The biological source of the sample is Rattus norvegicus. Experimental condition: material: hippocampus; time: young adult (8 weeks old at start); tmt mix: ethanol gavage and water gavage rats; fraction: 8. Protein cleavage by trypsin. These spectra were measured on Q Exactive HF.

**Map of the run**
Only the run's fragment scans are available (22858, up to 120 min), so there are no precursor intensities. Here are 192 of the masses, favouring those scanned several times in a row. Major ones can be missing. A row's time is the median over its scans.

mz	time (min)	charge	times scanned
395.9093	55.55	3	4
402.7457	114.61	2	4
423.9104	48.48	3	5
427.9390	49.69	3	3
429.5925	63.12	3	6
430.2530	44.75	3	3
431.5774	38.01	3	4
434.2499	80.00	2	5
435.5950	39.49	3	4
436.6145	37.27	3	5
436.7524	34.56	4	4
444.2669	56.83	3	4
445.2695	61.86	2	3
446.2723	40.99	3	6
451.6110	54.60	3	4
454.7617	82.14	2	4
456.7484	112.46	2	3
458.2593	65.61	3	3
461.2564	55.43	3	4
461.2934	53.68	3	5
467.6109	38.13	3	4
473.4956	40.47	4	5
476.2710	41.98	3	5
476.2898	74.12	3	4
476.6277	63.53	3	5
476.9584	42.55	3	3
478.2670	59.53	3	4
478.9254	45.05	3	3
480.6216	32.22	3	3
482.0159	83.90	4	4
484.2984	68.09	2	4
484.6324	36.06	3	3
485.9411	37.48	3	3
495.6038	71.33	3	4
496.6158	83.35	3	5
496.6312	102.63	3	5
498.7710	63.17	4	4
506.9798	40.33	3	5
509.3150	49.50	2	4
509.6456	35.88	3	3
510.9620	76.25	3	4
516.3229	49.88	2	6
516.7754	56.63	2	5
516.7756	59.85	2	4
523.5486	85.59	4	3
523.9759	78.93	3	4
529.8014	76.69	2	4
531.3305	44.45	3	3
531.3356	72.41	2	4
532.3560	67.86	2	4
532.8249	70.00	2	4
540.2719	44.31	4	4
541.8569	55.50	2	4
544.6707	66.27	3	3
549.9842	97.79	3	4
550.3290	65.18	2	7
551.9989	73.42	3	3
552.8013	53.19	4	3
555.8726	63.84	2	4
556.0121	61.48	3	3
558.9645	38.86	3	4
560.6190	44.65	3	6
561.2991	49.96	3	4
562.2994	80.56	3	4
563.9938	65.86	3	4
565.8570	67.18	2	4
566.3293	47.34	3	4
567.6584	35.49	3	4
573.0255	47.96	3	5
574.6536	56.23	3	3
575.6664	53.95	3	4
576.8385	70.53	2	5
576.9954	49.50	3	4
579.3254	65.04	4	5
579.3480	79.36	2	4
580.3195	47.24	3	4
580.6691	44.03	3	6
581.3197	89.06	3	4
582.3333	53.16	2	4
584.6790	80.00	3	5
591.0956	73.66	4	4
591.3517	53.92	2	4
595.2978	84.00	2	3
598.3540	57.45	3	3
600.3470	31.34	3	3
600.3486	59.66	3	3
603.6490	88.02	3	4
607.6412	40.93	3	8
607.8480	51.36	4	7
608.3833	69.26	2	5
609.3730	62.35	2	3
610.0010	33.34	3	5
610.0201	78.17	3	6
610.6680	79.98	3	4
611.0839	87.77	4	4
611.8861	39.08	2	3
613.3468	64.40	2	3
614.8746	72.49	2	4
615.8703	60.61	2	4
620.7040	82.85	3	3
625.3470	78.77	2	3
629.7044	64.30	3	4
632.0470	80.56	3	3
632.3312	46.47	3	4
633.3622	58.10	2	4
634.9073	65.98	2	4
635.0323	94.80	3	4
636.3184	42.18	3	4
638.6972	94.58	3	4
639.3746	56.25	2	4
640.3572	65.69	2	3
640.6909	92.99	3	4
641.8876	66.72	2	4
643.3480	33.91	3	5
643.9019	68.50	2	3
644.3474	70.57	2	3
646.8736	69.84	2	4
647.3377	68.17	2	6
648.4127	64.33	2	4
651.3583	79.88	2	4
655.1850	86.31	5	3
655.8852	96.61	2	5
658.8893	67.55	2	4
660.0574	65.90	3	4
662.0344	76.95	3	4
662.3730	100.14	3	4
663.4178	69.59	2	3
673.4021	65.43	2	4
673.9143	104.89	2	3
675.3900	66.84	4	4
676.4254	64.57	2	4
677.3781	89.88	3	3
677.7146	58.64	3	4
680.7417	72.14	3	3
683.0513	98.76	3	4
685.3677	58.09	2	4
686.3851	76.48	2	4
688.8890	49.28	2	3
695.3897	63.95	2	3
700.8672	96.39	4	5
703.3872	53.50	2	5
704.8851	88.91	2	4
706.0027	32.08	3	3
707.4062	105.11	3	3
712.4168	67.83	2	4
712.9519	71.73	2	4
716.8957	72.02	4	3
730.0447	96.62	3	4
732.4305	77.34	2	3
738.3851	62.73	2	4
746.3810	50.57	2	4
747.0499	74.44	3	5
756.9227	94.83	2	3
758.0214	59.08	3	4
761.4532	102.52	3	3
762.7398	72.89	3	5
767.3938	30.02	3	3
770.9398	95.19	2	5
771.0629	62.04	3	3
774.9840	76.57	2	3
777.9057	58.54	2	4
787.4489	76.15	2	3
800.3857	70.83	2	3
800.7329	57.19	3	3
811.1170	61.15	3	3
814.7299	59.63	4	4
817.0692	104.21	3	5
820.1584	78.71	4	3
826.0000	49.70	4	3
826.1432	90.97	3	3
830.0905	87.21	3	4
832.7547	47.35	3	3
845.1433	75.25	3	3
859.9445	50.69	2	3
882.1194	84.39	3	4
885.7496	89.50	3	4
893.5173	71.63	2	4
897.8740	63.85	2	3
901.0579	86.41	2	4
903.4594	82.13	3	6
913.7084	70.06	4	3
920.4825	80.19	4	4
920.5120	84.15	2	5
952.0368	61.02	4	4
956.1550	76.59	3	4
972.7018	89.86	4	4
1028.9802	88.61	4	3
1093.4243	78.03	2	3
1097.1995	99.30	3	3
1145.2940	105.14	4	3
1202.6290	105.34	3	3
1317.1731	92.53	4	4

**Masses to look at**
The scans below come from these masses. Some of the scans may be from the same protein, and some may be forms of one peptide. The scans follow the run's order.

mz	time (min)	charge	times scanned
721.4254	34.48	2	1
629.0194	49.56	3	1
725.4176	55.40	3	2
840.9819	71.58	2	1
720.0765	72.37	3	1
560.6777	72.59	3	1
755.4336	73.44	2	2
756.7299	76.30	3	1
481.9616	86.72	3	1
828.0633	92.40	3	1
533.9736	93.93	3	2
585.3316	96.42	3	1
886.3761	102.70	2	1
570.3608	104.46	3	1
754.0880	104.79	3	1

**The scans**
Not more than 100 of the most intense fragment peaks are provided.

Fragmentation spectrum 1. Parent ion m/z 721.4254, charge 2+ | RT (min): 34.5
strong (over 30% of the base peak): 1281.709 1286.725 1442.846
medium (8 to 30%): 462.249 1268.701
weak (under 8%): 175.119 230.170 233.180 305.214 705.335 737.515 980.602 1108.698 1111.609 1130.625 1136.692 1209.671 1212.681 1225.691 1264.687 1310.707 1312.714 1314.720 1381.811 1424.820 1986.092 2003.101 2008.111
Peak identities: 175.119 = y1+, 462.249 = y4+, 705.335 = y7+, 737.515 = b1+, 980.602 = b4+, 1136.692 = b6+, 1108.698 = a6+, 305.214 = whole tag
Top hit: [+304.2071]-K[+304.2071]GADGVMR, 90%

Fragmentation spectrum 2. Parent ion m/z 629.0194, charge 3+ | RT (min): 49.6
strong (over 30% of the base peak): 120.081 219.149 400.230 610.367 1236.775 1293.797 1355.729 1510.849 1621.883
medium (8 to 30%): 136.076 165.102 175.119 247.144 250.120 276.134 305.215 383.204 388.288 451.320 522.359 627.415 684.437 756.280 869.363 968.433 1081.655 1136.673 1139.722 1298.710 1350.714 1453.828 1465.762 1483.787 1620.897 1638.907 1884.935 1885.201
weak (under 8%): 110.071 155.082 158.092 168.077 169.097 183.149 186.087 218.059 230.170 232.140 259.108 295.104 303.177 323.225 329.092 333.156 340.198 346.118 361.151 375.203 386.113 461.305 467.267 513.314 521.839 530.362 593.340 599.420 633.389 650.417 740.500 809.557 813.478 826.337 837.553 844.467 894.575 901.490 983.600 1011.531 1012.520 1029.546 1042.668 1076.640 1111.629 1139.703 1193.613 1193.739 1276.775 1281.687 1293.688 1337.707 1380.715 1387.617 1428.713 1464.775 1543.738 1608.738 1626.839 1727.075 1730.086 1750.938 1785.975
Peak identities: 175.119 = y1+, 232.140 = y2+, 303.177 = y3+, 400.230 = y4+, 513.314 = y5+, 610.367 = y6+, 1042.668 = y7+, 521.839 = y7++, 1139.722 = y8+, 1236.775 = y9+, 1293.797 = y10+, 1453.828 = y11+, 1510.849 = y12+, 1638.907 = y13+, 1785.975 = y14+, 247.144 = b2+, 375.203 = b3+, 158.092 = y1-NH3+, 383.204 = y4-NH3+, 593.340 = y6-NH3+, 1276.775 = y10-NH3+, 1621.883 = y13-NH3+, 219.149 = a2+, 155.082 = internal GP, 169.097 = internal PA, 186.087 = internal QG, 218.059 = internal GC[+57.0215], 276.134 = internal FQ, 333.156 = internal FQG, 346.118 = internal QGC[+57.0215], 530.362 = internal PK[+304.2071], 627.415 = internal PPK[+304.2071], 684.437 = internal GPPK[+304.2071], 740.500 = internal PK[+304.2071]PL, 837.553 = internal PPK[+304.2071]PL, 120.081 = imm. F, 305.215 = whole tag
Top hit: VFQGC[+57.0215]GPPK[+304.2071]PLPAGR, 99%

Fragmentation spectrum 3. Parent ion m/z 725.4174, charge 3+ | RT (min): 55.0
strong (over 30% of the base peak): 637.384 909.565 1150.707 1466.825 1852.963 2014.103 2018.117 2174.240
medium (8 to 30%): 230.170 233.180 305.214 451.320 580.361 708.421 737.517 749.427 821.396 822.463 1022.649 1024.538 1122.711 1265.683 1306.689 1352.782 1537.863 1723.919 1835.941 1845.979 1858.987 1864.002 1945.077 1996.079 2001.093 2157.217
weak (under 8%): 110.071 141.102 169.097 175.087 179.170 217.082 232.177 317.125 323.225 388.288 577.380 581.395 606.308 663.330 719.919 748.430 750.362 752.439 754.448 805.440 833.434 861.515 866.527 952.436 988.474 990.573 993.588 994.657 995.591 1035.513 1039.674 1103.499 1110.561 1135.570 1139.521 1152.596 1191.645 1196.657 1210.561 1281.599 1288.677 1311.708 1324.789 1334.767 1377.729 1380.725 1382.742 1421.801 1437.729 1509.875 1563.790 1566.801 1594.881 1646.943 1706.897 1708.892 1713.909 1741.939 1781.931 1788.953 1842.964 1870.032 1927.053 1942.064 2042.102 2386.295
Peak identities: 451.320 = y1+, 580.361 = y2+, 637.384 = y3+, 708.421 = y4+, 822.463 = y5+, 1024.538 = y6+, 1152.596 = y7+, 1265.683 = y8+, 1437.729 = y10+, 737.517 = b1+, 909.565 = b3+, 1022.649 = b4+, 1150.707 = b5+, 1352.782 = b6+, 1466.825 = b7+, 1537.863 = b8+, 1594.881 = b9+, 1723.919 = b10+, 805.440 = y5-NH3+, 1135.570 = y7-NH3+, 1334.767 = b6-H2O+, 1706.897 = b10-NH3+, 994.657 = a4+, 1122.711 = a5+, 1324.789 = a6+, 1509.875 = a8+, 2174.240 = parent+, 305.214 = whole tag
Top hit: [+304.2071]-K[+304.2071]GDLQW[+15.9949]NAGEK[+304.2071], 90%

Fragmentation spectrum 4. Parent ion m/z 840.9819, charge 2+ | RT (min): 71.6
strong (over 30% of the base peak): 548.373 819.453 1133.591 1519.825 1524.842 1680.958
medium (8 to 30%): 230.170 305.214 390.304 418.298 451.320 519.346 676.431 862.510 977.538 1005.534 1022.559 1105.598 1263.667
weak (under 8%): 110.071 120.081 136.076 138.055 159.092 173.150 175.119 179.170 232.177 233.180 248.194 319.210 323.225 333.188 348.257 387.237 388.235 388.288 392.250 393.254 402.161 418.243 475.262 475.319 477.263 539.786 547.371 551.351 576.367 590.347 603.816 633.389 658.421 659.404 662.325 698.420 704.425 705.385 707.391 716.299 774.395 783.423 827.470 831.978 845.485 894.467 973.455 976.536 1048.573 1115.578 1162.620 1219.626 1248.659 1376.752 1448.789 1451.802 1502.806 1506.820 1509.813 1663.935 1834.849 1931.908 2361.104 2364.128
Peak identities: 451.320 = y1+, 548.373 = y2+, 676.431 = y3+, 862.510 = y4+, 977.538 = y5+, 1048.573 = y6+, 1105.598 = y7+, 1162.620 = y8+, 1263.667 = y9+, 418.298 = b1+, 519.346 = b2+, 576.367 = b3+, 633.389 = b4+, 704.425 = b5+, 819.453 = b6+, 1005.534 = b7+, 1133.591 = b8+, 658.421 = y3-H2O+, 659.404 = y3-NH3+, 845.485 = y4-NH3+, 1115.578 = b8-H2O+, 390.304 = a1+, 831.978 = parent-H2O++, 1680.958 = parent+, 159.092 = imm. W, 305.214 = whole tag
Top hit: [+304.2071]-LTGGAN[+0.9840]WQPK[+304.2071], 99%

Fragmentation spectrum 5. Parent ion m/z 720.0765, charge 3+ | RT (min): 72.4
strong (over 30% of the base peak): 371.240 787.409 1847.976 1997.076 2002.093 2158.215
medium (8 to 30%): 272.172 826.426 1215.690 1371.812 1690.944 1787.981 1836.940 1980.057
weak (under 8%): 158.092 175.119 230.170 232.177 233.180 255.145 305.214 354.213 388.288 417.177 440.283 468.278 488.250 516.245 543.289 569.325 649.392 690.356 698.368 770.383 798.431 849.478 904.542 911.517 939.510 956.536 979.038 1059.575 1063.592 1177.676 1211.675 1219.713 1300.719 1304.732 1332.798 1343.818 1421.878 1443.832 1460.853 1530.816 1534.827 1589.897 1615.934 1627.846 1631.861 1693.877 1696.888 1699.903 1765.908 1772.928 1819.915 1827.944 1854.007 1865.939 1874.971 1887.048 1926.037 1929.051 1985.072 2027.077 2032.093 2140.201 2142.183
Peak identities: 175.119 = y1+, 272.172 = y2+, 371.240 = y3+, 543.289 = y5+, 690.356 = y6+, 787.409 = y7+, 1219.713 = y8+, 1332.798 = y9+, 1460.853 = y10+, 1589.897 = y11+, 1690.944 = y12+, 468.278 = b1+, 569.325 = b2+, 698.368 = b3+, 826.426 = b4+, 939.510 = b5+, 1371.812 = b6+, 1615.934 = b8+, 1787.981 = b10+, 1887.048 = b11+, 158.092 = y1-NH3+, 255.145 = y2-NH3+, 354.213 = y3-NH3+, 770.383 = y7-NH3+, 1443.832 = y10-NH3+, 440.283 = a1+, 798.431 = a4+, 911.517 = a5+, 1343.818 = a6+, 2158.215 = parent+, 417.177 = internal PFGD, 516.245 = internal PFGDV, 305.214 = whole tag
Top hit: [+304.2071]-YTEQLK[+304.2071]PFGDVPR, 99%

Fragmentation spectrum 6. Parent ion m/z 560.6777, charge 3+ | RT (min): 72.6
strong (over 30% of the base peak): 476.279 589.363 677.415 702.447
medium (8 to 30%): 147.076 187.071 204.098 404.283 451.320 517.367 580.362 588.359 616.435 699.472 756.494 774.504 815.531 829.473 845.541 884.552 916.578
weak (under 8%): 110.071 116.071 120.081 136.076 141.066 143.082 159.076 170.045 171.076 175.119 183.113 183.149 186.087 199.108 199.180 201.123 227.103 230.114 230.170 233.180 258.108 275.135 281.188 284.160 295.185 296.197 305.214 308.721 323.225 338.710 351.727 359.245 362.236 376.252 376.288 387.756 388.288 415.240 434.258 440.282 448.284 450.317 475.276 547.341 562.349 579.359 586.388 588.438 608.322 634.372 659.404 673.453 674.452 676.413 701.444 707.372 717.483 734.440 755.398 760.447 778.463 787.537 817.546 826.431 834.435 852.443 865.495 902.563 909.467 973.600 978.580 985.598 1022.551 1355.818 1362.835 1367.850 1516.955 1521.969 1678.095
Peak identities: 451.320 = y1+, 580.362 = y2+, 677.415 = y3+, 778.463 = y4+, 865.495 = y5+, 978.580 = y6+, 362.236 = b1+, 476.279 = b2+, 589.363 = b3+, 702.447 = b4+, 815.531 = b5+, 902.563 = b6+, 562.349 = y2-H2O+, 659.404 = y3-H2O+, 760.447 = y4-H2O+, 884.552 = b6-H2O+, 985.598 = b7-H2O+, 448.284 = a2+, 674.452 = a4+, 787.537 = a5+, 183.113 = internal IS-H2O, 199.108 = internal TP, 201.123 = internal IS, 227.103 = internal PE, 305.214 = whole tag
Top hit: [+304.2071]-GNIIISTPEK[+304.2071], 99%

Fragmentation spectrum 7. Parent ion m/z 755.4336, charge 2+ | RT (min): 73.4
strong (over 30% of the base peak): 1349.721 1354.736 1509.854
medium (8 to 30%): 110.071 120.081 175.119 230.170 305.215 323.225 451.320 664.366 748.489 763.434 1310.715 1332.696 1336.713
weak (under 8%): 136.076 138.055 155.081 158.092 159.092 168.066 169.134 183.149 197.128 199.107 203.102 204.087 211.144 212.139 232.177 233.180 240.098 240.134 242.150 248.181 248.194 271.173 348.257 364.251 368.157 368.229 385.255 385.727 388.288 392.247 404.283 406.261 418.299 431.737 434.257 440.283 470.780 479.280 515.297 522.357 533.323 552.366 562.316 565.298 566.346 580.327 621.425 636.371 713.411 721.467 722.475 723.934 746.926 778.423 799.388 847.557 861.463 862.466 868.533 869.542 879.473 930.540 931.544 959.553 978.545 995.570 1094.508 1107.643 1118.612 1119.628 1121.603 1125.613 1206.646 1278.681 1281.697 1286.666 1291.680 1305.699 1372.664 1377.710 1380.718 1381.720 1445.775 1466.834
Peak identities: 175.119 = y1+, 385.255 = y3+, 930.540 = y8+, 1118.612 = y10+, 392.247 = b1+, 479.280 = b2+, 580.327 = b3+, 778.423 = b5+, 879.473 = b6+, 978.545 = b7+, 1125.613 = b8+, 158.092 = y1-NH3+, 271.173 = y2-NH3+, 368.229 = y3-NH3+, 515.297 = y4-NH3+, 562.316 = b3-H2O+, 861.463 = b6-H2O+, 364.251 = a1+, 746.926 = parent-NH3++, 1509.854 = parent+, 120.081 = imm. F, 305.215 = whole tag
Top hit: [+304.2071]-SSTPTTVFPIR, 90%

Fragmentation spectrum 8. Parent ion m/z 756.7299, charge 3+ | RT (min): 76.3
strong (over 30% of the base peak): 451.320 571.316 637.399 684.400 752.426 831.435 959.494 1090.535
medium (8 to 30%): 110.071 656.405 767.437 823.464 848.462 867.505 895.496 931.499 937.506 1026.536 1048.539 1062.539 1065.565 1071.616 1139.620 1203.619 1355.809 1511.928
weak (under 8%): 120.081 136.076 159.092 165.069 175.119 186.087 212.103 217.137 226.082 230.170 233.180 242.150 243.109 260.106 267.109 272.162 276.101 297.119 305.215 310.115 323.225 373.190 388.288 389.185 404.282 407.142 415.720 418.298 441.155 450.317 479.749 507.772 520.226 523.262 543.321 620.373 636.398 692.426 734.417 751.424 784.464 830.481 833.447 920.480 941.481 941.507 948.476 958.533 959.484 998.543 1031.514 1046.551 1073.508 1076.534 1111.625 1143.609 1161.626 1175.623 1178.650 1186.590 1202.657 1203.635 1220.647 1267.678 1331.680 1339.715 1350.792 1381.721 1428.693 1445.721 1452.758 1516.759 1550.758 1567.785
Peak identities: 451.320 = y1+, 637.399 = y2+, 752.426 = y3+, 823.464 = y4+, 937.506 = y5+, 1065.565 = y6+, 1178.650 = y7+, 571.316 = b2+, 684.400 = b3+, 831.435 = b4+, 959.494 = b5+, 1090.535 = b6+, 1203.619 = b7+, 1331.680 = b8+, 1445.721 = b9+, 1516.759 = b10+, 620.373 = y2-NH3+, 734.417 = y3-H2O+, 920.480 = y5-NH3+, 1048.539 = y6-NH3+, 1161.626 = y7-NH3+, 767.437 = b4-CH4SO+, 895.496 = b5-CH4SO+, 941.481 = b5-H2O+, 1026.536 = b6-CH4SO+, 1073.508 = b6-NH3+, 1139.620 = b7-CH4SO+, 1186.590 = b7-NH3+, 1267.678 = b8-CH4SO+, 1381.721 = b9-CH4SO+, 1428.693 = b9-NH3+, 1452.758 = b10-CH4SO+, 1567.785 = b11-CH4SO+, 543.321 = a2+, 656.405 = a3+, 931.499 = a5+, 1062.539 = a6+, 1175.623 = a7+, 186.087 = internal NA, 242.150 = internal LQ, 243.109 = internal QN, 260.106 = internal QM, 276.101 = internal M[+15.9949]Q, 373.190 = internal QML, 389.185 = internal IM[+15.9949]Q, 407.142 = internal M[+15.9949]QM, 520.226 = internal IM[+15.9949]QM, 110.071 = imm. H, 159.092 = imm. W, 305.215 = whole tag
Top hit: [+304.2071]-EHIM[+15.9949]QMLQNADWK[+304.2071], 99%

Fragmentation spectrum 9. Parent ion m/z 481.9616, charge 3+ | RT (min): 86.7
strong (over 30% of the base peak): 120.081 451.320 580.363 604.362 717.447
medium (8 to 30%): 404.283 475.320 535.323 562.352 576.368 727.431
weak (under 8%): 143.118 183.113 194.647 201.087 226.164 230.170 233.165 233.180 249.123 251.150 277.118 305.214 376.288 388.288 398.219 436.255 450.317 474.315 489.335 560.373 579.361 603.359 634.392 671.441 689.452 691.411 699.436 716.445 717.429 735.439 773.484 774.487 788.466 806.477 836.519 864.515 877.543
Peak identities: 451.320 = y1+, 226.164 = y1++, 580.363 = y2+, 727.431 = y3+, 404.283 = b1+, 475.320 = b2+, 604.362 = b3+, 717.447 = b4+, 864.515 = b5+, 562.352 = y2-H2O+, 699.436 = b4-H2O+, 376.288 = a1+, 576.368 = a3+, 689.452 = a4+, 836.519 = a5+, 201.087 = internal AE, 249.123 = internal FE-CO, 277.118 = internal FE, 120.081 = imm. F, 305.214 = whole tag
Top hit: [+304.2071]-VAELFEK[+304.2071], 98%

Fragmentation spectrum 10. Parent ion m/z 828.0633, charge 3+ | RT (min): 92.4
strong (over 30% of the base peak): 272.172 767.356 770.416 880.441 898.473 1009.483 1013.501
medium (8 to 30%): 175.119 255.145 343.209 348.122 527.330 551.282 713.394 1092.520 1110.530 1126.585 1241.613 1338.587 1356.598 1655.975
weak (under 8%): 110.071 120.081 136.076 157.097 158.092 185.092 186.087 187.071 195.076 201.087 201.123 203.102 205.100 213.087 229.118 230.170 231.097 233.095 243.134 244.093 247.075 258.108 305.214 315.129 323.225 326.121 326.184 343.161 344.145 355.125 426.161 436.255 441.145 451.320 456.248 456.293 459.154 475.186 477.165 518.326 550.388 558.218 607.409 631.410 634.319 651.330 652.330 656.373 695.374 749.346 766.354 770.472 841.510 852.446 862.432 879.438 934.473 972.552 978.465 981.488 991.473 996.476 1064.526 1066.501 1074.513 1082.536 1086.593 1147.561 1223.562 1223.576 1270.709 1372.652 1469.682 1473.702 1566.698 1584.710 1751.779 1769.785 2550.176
Peak identities: 175.119 = y1+, 272.172 = y2+, 343.209 = y3+, 456.293 = y4+, 527.330 = y5+, 656.373 = y6+, 713.394 = y7+, 770.416 = y8+, 898.473 = y9+, 1013.501 = y10+, 1126.585 = y11+, 1241.613 = y12+, 1372.652 = y13+, 1473.702 = y14+, 436.255 = b1+, 551.282 = b2+, 652.330 = b3+, 767.356 = b4+, 880.441 = b5+, 1009.483 = b6+, 1110.530 = b7+, 1356.598 = b9+, 1469.682 = b10+, 1584.710 = b11+, 1769.785 = b13+, 158.092 = y1-NH3+, 255.145 = y2-NH3+, 326.184 = y3-NH3+, 996.476 = y10-NH3+, 634.319 = b3-H2O+, 749.346 = b4-H2O+, 862.432 = b5-H2O+, 991.473 = b6-H2O+, 1092.520 = b7-H2O+, 1223.562 = b8-H2O+, 1338.587 = b9-H2O+, 1566.698 = b11-H2O+, 1751.779 = b13-H2O+, 852.446 = a5+, 981.488 = a6+, 1082.536 = a7+, 186.087 = internal QG, 187.071 = internal GE, 201.087 = internal EA, 201.123 = internal DL-CO, 203.102 = internal ET-CO, 205.100 = internal TM-CO, 213.087 = internal ET-H2O, 229.118 = internal DL, 231.097 = internal ET, 233.095 = internal TM, 243.134 = internal LE, 244.093 = internal DQ, 247.075 = internal MD, 258.108 = internal GEA, 315.129 = internal GGEA, 344.145 = internal DLD, 348.122 = internal TMD, 475.186 = internal MDLD, 477.165 = internal ETMD, 305.214 = whole tag
Top hit: [+304.2071]-MDTDLETMDLDQGGEALAPR, 99%

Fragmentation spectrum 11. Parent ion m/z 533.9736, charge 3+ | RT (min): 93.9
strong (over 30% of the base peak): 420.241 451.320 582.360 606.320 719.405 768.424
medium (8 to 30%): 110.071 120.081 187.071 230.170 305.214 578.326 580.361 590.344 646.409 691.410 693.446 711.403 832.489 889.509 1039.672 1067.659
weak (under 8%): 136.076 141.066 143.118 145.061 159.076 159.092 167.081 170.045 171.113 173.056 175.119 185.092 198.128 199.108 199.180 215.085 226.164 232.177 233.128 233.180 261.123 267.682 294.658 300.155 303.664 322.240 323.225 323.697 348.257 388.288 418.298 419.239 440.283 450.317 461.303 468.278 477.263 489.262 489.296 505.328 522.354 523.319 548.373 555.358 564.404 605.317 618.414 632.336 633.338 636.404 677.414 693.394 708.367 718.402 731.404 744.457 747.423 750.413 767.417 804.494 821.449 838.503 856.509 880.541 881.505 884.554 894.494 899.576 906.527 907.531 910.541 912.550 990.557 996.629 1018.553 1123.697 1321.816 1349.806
Peak identities: 451.320 = y1+, 226.164 = y1++, 582.360 = y2+, 711.403 = y3+, 768.424 = y4+, 881.505 = y5+, 420.241 = b1+, 606.320 = b2+, 719.405 = b3+, 832.489 = b4+, 889.509 = b5+, 1018.553 = b6+, 693.394 = y3-H2O+, 750.413 = y4-H2O+, 578.326 = a2+, 691.410 = a3+, 804.494 = a4+, 990.557 = a6+, 143.118 = internal LG-CO, 159.076 = internal GE-CO, 171.113 = internal LG, 187.071 = internal GE, 300.155 = internal LGE, 159.092 = imm. W, 305.214 = whole tag
Top hit: [+304.2071]-DWILGEMK[+304.2071], 99%

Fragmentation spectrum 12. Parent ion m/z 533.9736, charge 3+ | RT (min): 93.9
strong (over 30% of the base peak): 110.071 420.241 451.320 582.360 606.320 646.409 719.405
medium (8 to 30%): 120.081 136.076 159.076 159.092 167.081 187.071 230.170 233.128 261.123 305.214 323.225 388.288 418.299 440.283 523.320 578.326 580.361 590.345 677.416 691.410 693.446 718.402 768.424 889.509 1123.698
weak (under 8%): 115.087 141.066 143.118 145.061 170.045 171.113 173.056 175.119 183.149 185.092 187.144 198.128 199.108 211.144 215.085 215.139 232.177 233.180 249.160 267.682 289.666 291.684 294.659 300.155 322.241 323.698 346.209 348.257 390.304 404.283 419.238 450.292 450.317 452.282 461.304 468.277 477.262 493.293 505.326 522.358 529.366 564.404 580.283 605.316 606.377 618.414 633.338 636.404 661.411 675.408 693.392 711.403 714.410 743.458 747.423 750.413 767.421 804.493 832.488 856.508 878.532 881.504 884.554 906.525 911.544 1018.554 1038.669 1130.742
The same precursor as scan 11 and at about the same time. Shared peaks include scan 11's b4+, b5+, b6+, y1+, y2+, y3+, y4+ and y5+.
Peak identities: 451.320 = y1+, 582.360 = y2+, 291.684 = y2++, 711.403 = y3+, 768.424 = y4+, 881.504 = y5+, 420.241 = b1+, 606.320 = b2+, 719.405 = b3+, 832.488 = b4+, 889.509 = b5+, 1018.554 = b6+, 693.392 = y3-H2O+, 750.413 = y4-H2O+, 578.326 = a2+, 691.410 = a3+, 804.493 = a4+, 143.118 = internal LG-CO, 159.076 = internal GE-CO, 171.113 = internal LG, 187.071 = internal GE, 300.155 = internal LGE, 159.092 = imm. W, 305.214 = whole tag
Top hit: [+304.2071]-DWILGEMK[+304.2071], 99%

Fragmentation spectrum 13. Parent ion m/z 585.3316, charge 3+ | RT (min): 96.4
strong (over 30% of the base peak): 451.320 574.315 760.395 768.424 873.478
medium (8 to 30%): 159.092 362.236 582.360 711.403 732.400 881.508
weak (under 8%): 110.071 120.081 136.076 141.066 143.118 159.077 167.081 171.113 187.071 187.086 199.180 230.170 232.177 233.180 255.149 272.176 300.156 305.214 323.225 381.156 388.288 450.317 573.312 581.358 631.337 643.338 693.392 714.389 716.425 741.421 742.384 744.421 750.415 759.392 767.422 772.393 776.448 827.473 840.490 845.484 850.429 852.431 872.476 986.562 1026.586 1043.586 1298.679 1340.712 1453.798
Compared with scan 11, the neutral mass is about 154.07 Da heavier. Shared peaks include scan 11's y1+, y2+, y3+, y4+ and y5+. Moved by the same mass: that scan's b1+ to 574.315 (b3+ here), b2+ to 760.395 (b4+ here), b3+ to 873.478 (b5+ here), b4+ to 986.562 (b6+ here), b5+ to 1043.586 (b7+ here).
Peak identities: 451.320 = y1+, 582.360 = y2+, 711.403 = y3+, 768.424 = y4+, 881.508 = y5+, 362.236 = b1+, 574.315 = b3+, 760.395 = b4+, 873.478 = b5+, 986.562 = b6+, 1043.586 = b7+, 693.392 = y3-H2O+, 750.415 = y4-H2O+, 742.384 = b4-H2O+, 732.400 = a4+, 845.484 = a5+, 143.118 = internal LG-CO, 159.077 = internal GE-CO, 171.113 = internal LG, 187.071 = internal GE, 300.156 = internal LGE, 159.092 = imm. W, 305.214 = whole tag
Top hit: [+304.2071]-GPDWILGEMK[+304.2071], 99%

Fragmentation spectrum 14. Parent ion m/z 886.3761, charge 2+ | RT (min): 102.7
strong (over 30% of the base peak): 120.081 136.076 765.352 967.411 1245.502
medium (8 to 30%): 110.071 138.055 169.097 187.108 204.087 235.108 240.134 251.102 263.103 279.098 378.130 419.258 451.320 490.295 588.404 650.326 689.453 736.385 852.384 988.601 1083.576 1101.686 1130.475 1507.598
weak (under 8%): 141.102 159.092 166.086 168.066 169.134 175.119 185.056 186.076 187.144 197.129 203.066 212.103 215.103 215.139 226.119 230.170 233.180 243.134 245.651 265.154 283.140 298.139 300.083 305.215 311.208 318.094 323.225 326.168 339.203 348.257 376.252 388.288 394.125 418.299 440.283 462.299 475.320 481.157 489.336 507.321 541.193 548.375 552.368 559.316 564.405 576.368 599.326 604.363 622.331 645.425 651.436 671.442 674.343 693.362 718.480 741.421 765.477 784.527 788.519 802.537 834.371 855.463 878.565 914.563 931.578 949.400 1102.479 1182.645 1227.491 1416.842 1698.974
Peak identities: 166.086 = y1+, 265.154 = y2+, 419.258 = b1+, 490.295 = b2+, 650.326 = b3+, 765.352 = b4+, 852.384 = b5+, 967.411 = b6+, 1130.475 = b7+, 1245.502 = b8+, 1507.598 = b10+, 834.371 = b5-H2O+, 949.400 = b6-H2O+, 1227.491 = b8-H2O+, 462.299 = a2+, 622.331 = a3+, 1102.479 = a7+, 185.056 = internal DS-H2O, 187.108 = internal DV-CO, 203.066 = internal DS, 215.103 = internal DV, 235.108 = internal DF-CO, 251.102 = internal DY-CO, 263.103 = internal DF, 279.098 = internal DY, 300.083 = internal DSD-H2O, 318.094 = internal DSD, 378.130 = internal DFD, 394.125 = internal DYD, 481.157 = internal DSDY, 541.193 = internal DYDF, 120.081 = imm. F, 136.076 = imm. Y, 305.215 = whole tag
Top hit: [+304.2071]-NAC[+57.0215]DSDYDFDVF, 99%

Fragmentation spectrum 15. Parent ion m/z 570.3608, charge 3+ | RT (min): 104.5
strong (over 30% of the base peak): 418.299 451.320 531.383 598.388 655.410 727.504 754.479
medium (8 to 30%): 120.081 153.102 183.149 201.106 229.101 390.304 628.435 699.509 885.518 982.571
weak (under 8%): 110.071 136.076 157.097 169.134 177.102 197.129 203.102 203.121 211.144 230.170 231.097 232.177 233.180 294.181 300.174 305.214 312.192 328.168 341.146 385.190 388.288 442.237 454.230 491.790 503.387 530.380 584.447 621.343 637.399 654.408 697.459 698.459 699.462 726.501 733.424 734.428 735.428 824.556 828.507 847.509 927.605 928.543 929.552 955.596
Peak identities: 451.320 = y1+, 598.388 = y2+, 655.410 = y3+, 754.479 = y4+, 885.518 = y5+, 982.571 = y6+, 491.790 = y6++, 418.299 = b1+, 531.383 = b2+, 628.435 = b3+, 727.504 = b4+, 824.556 = b5+, 955.596 = b6+, 637.399 = y3-H2O+, 390.304 = a1+, 503.387 = a2+, 699.509 = a4+, 927.605 = a6+, 157.097 = internal VG, 169.134 = internal PV-CO, 183.149 = internal IP-CO, 197.129 = internal PV, 201.106 = internal PM-CO, 211.144 = internal IP, 229.101 = internal PM, 294.181 = internal PVP, 328.168 = internal VPM, 385.190 = internal PMVG, 120.081 = imm. F, 305.214 = whole tag
Top hit: [+304.2071]-LIPVPMVGFK[+304.2071], 99%

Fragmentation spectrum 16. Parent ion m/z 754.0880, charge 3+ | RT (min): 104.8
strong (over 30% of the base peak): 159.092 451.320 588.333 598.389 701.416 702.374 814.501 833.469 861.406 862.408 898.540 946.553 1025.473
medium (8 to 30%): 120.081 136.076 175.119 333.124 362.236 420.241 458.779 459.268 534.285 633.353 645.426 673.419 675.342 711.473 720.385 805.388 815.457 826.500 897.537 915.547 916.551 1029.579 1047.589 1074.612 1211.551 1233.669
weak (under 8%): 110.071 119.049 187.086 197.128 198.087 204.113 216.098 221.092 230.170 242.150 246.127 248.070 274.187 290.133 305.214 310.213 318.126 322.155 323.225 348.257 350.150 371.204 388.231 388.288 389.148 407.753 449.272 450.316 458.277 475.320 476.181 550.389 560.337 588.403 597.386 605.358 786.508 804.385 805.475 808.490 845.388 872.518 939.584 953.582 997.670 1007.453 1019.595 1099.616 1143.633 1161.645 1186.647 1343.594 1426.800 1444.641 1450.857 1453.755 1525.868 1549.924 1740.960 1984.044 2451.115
Peak identities: 451.320 = y1+, 598.389 = y2+, 711.473 = y3+, 826.500 = y4+, 939.584 = y5+, 1099.616 = y6+, 1186.647 = y7+, 420.241 = b1+, 534.285 = b2+, 633.353 = b3+, 720.385 = b4+, 833.469 = b5+, 946.553 = b6+, 1074.612 = b7+, 1161.645 = b8+, 808.490 = y4-H2O+, 702.374 = b4-H2O+, 815.457 = b5-H2O+, 1143.633 = b8-H2O+, 605.358 = a3+, 805.475 = a5+, 389.148 = internal C[+57.0215]ID, 476.181 = internal SC[+57.0215]ID, 120.081 = imm. F, 305.214 = whole tag
Top hit: [+304.2071]-N[+0.9840]NVSLLQSC[+57.0215]IDLFK[+304.2071], 98%

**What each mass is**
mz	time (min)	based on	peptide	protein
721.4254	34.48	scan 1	[+304.2071]-K[+304.2071]GADGVMR	Snap91
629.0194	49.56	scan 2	VFQGC[+57.0215]GPPK[+304.2071]PLPAGR	Gpc4
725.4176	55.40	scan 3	[+304.2071]-K[+304.2071]GDLQW[+15.9949]NAGEK[+304.2071]	Snap91
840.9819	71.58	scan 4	[+304.2071]-LTGGAN[+0.9840]WQPK[+304.2071]	Snap91
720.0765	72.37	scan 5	[+304.2071]-YTEQLK[+304.2071]PFGDVPR	Gpc4
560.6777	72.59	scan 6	[+304.2071]-GNIIISTPEK[+304.2071]	Snrnp200
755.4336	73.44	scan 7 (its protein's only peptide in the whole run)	[+304.2071]-SSTPTTVFPIR	Thoc6 (rests on one peptide)
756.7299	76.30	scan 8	[+304.2071]-EHIM[+15.9949]QMLQNADWK[+304.2071]	Ipo5
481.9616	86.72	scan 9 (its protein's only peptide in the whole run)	[+304.2071]-VAELFEK[+304.2071]	Snx5 (rests on one peptide)
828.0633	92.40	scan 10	[+304.2071]-MDTDLETMDLDQGGEALAPR	Snrnp200
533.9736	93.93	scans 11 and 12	[+304.2071]-DWILGEMK[+304.2071]	Ndufv1
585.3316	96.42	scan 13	[+304.2071]-GPDWILGEMK[+304.2071]	Ndufv1
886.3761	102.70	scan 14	[+304.2071]-NAC[+57.0215]DSDYDFDVF	Ndufv1
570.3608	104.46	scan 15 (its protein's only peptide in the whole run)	[+304.2071]-LIPVPMVGFK[+304.2071]	Nup54 (rests on one peptide)
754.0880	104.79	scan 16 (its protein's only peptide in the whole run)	[+304.2071]-N[+0.9840]NVSLLQSC[+57.0215]IDLFK[+304.2071]	Snx5 (rests on one peptide)

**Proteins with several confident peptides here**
- Scans 1, 3 and 4: 3 peptides of Clathrin coat assembly protein AP180 (Snap91, Q05140). These scans cover residues 150-157, 789-799 and 801-810 of its 915 residues.
- Scans 2 and 5: 2 peptides of Glypican 4 (Gpc4, Q642B0). These scans cover residues 193-205 and 337-351 of its 557 residues.
- Scans 6 and 10: 2 peptides of U5 small nuclear ribonucleoprotein 200 kDa helicase (Snrnp200, F1LNJ2). These scans cover residues 387-406 and 1425-1434 of its 2139 residues.
- Scans 9 and 16: 2 peptides of Sorting nexin-5 (Snx5, B1H267). These scans cover residues 269-275 and 389-402 of its 404 residues.
- Scans 11, 12, 13 and 14: 3 peptides of NADH dehydrogenase [ubiquinone] flavoprotein 1, mitochondrial (Ndufv1, A0A8I6ALF5). These scans cover residues 72-81 and 185-196 of its 464 residues.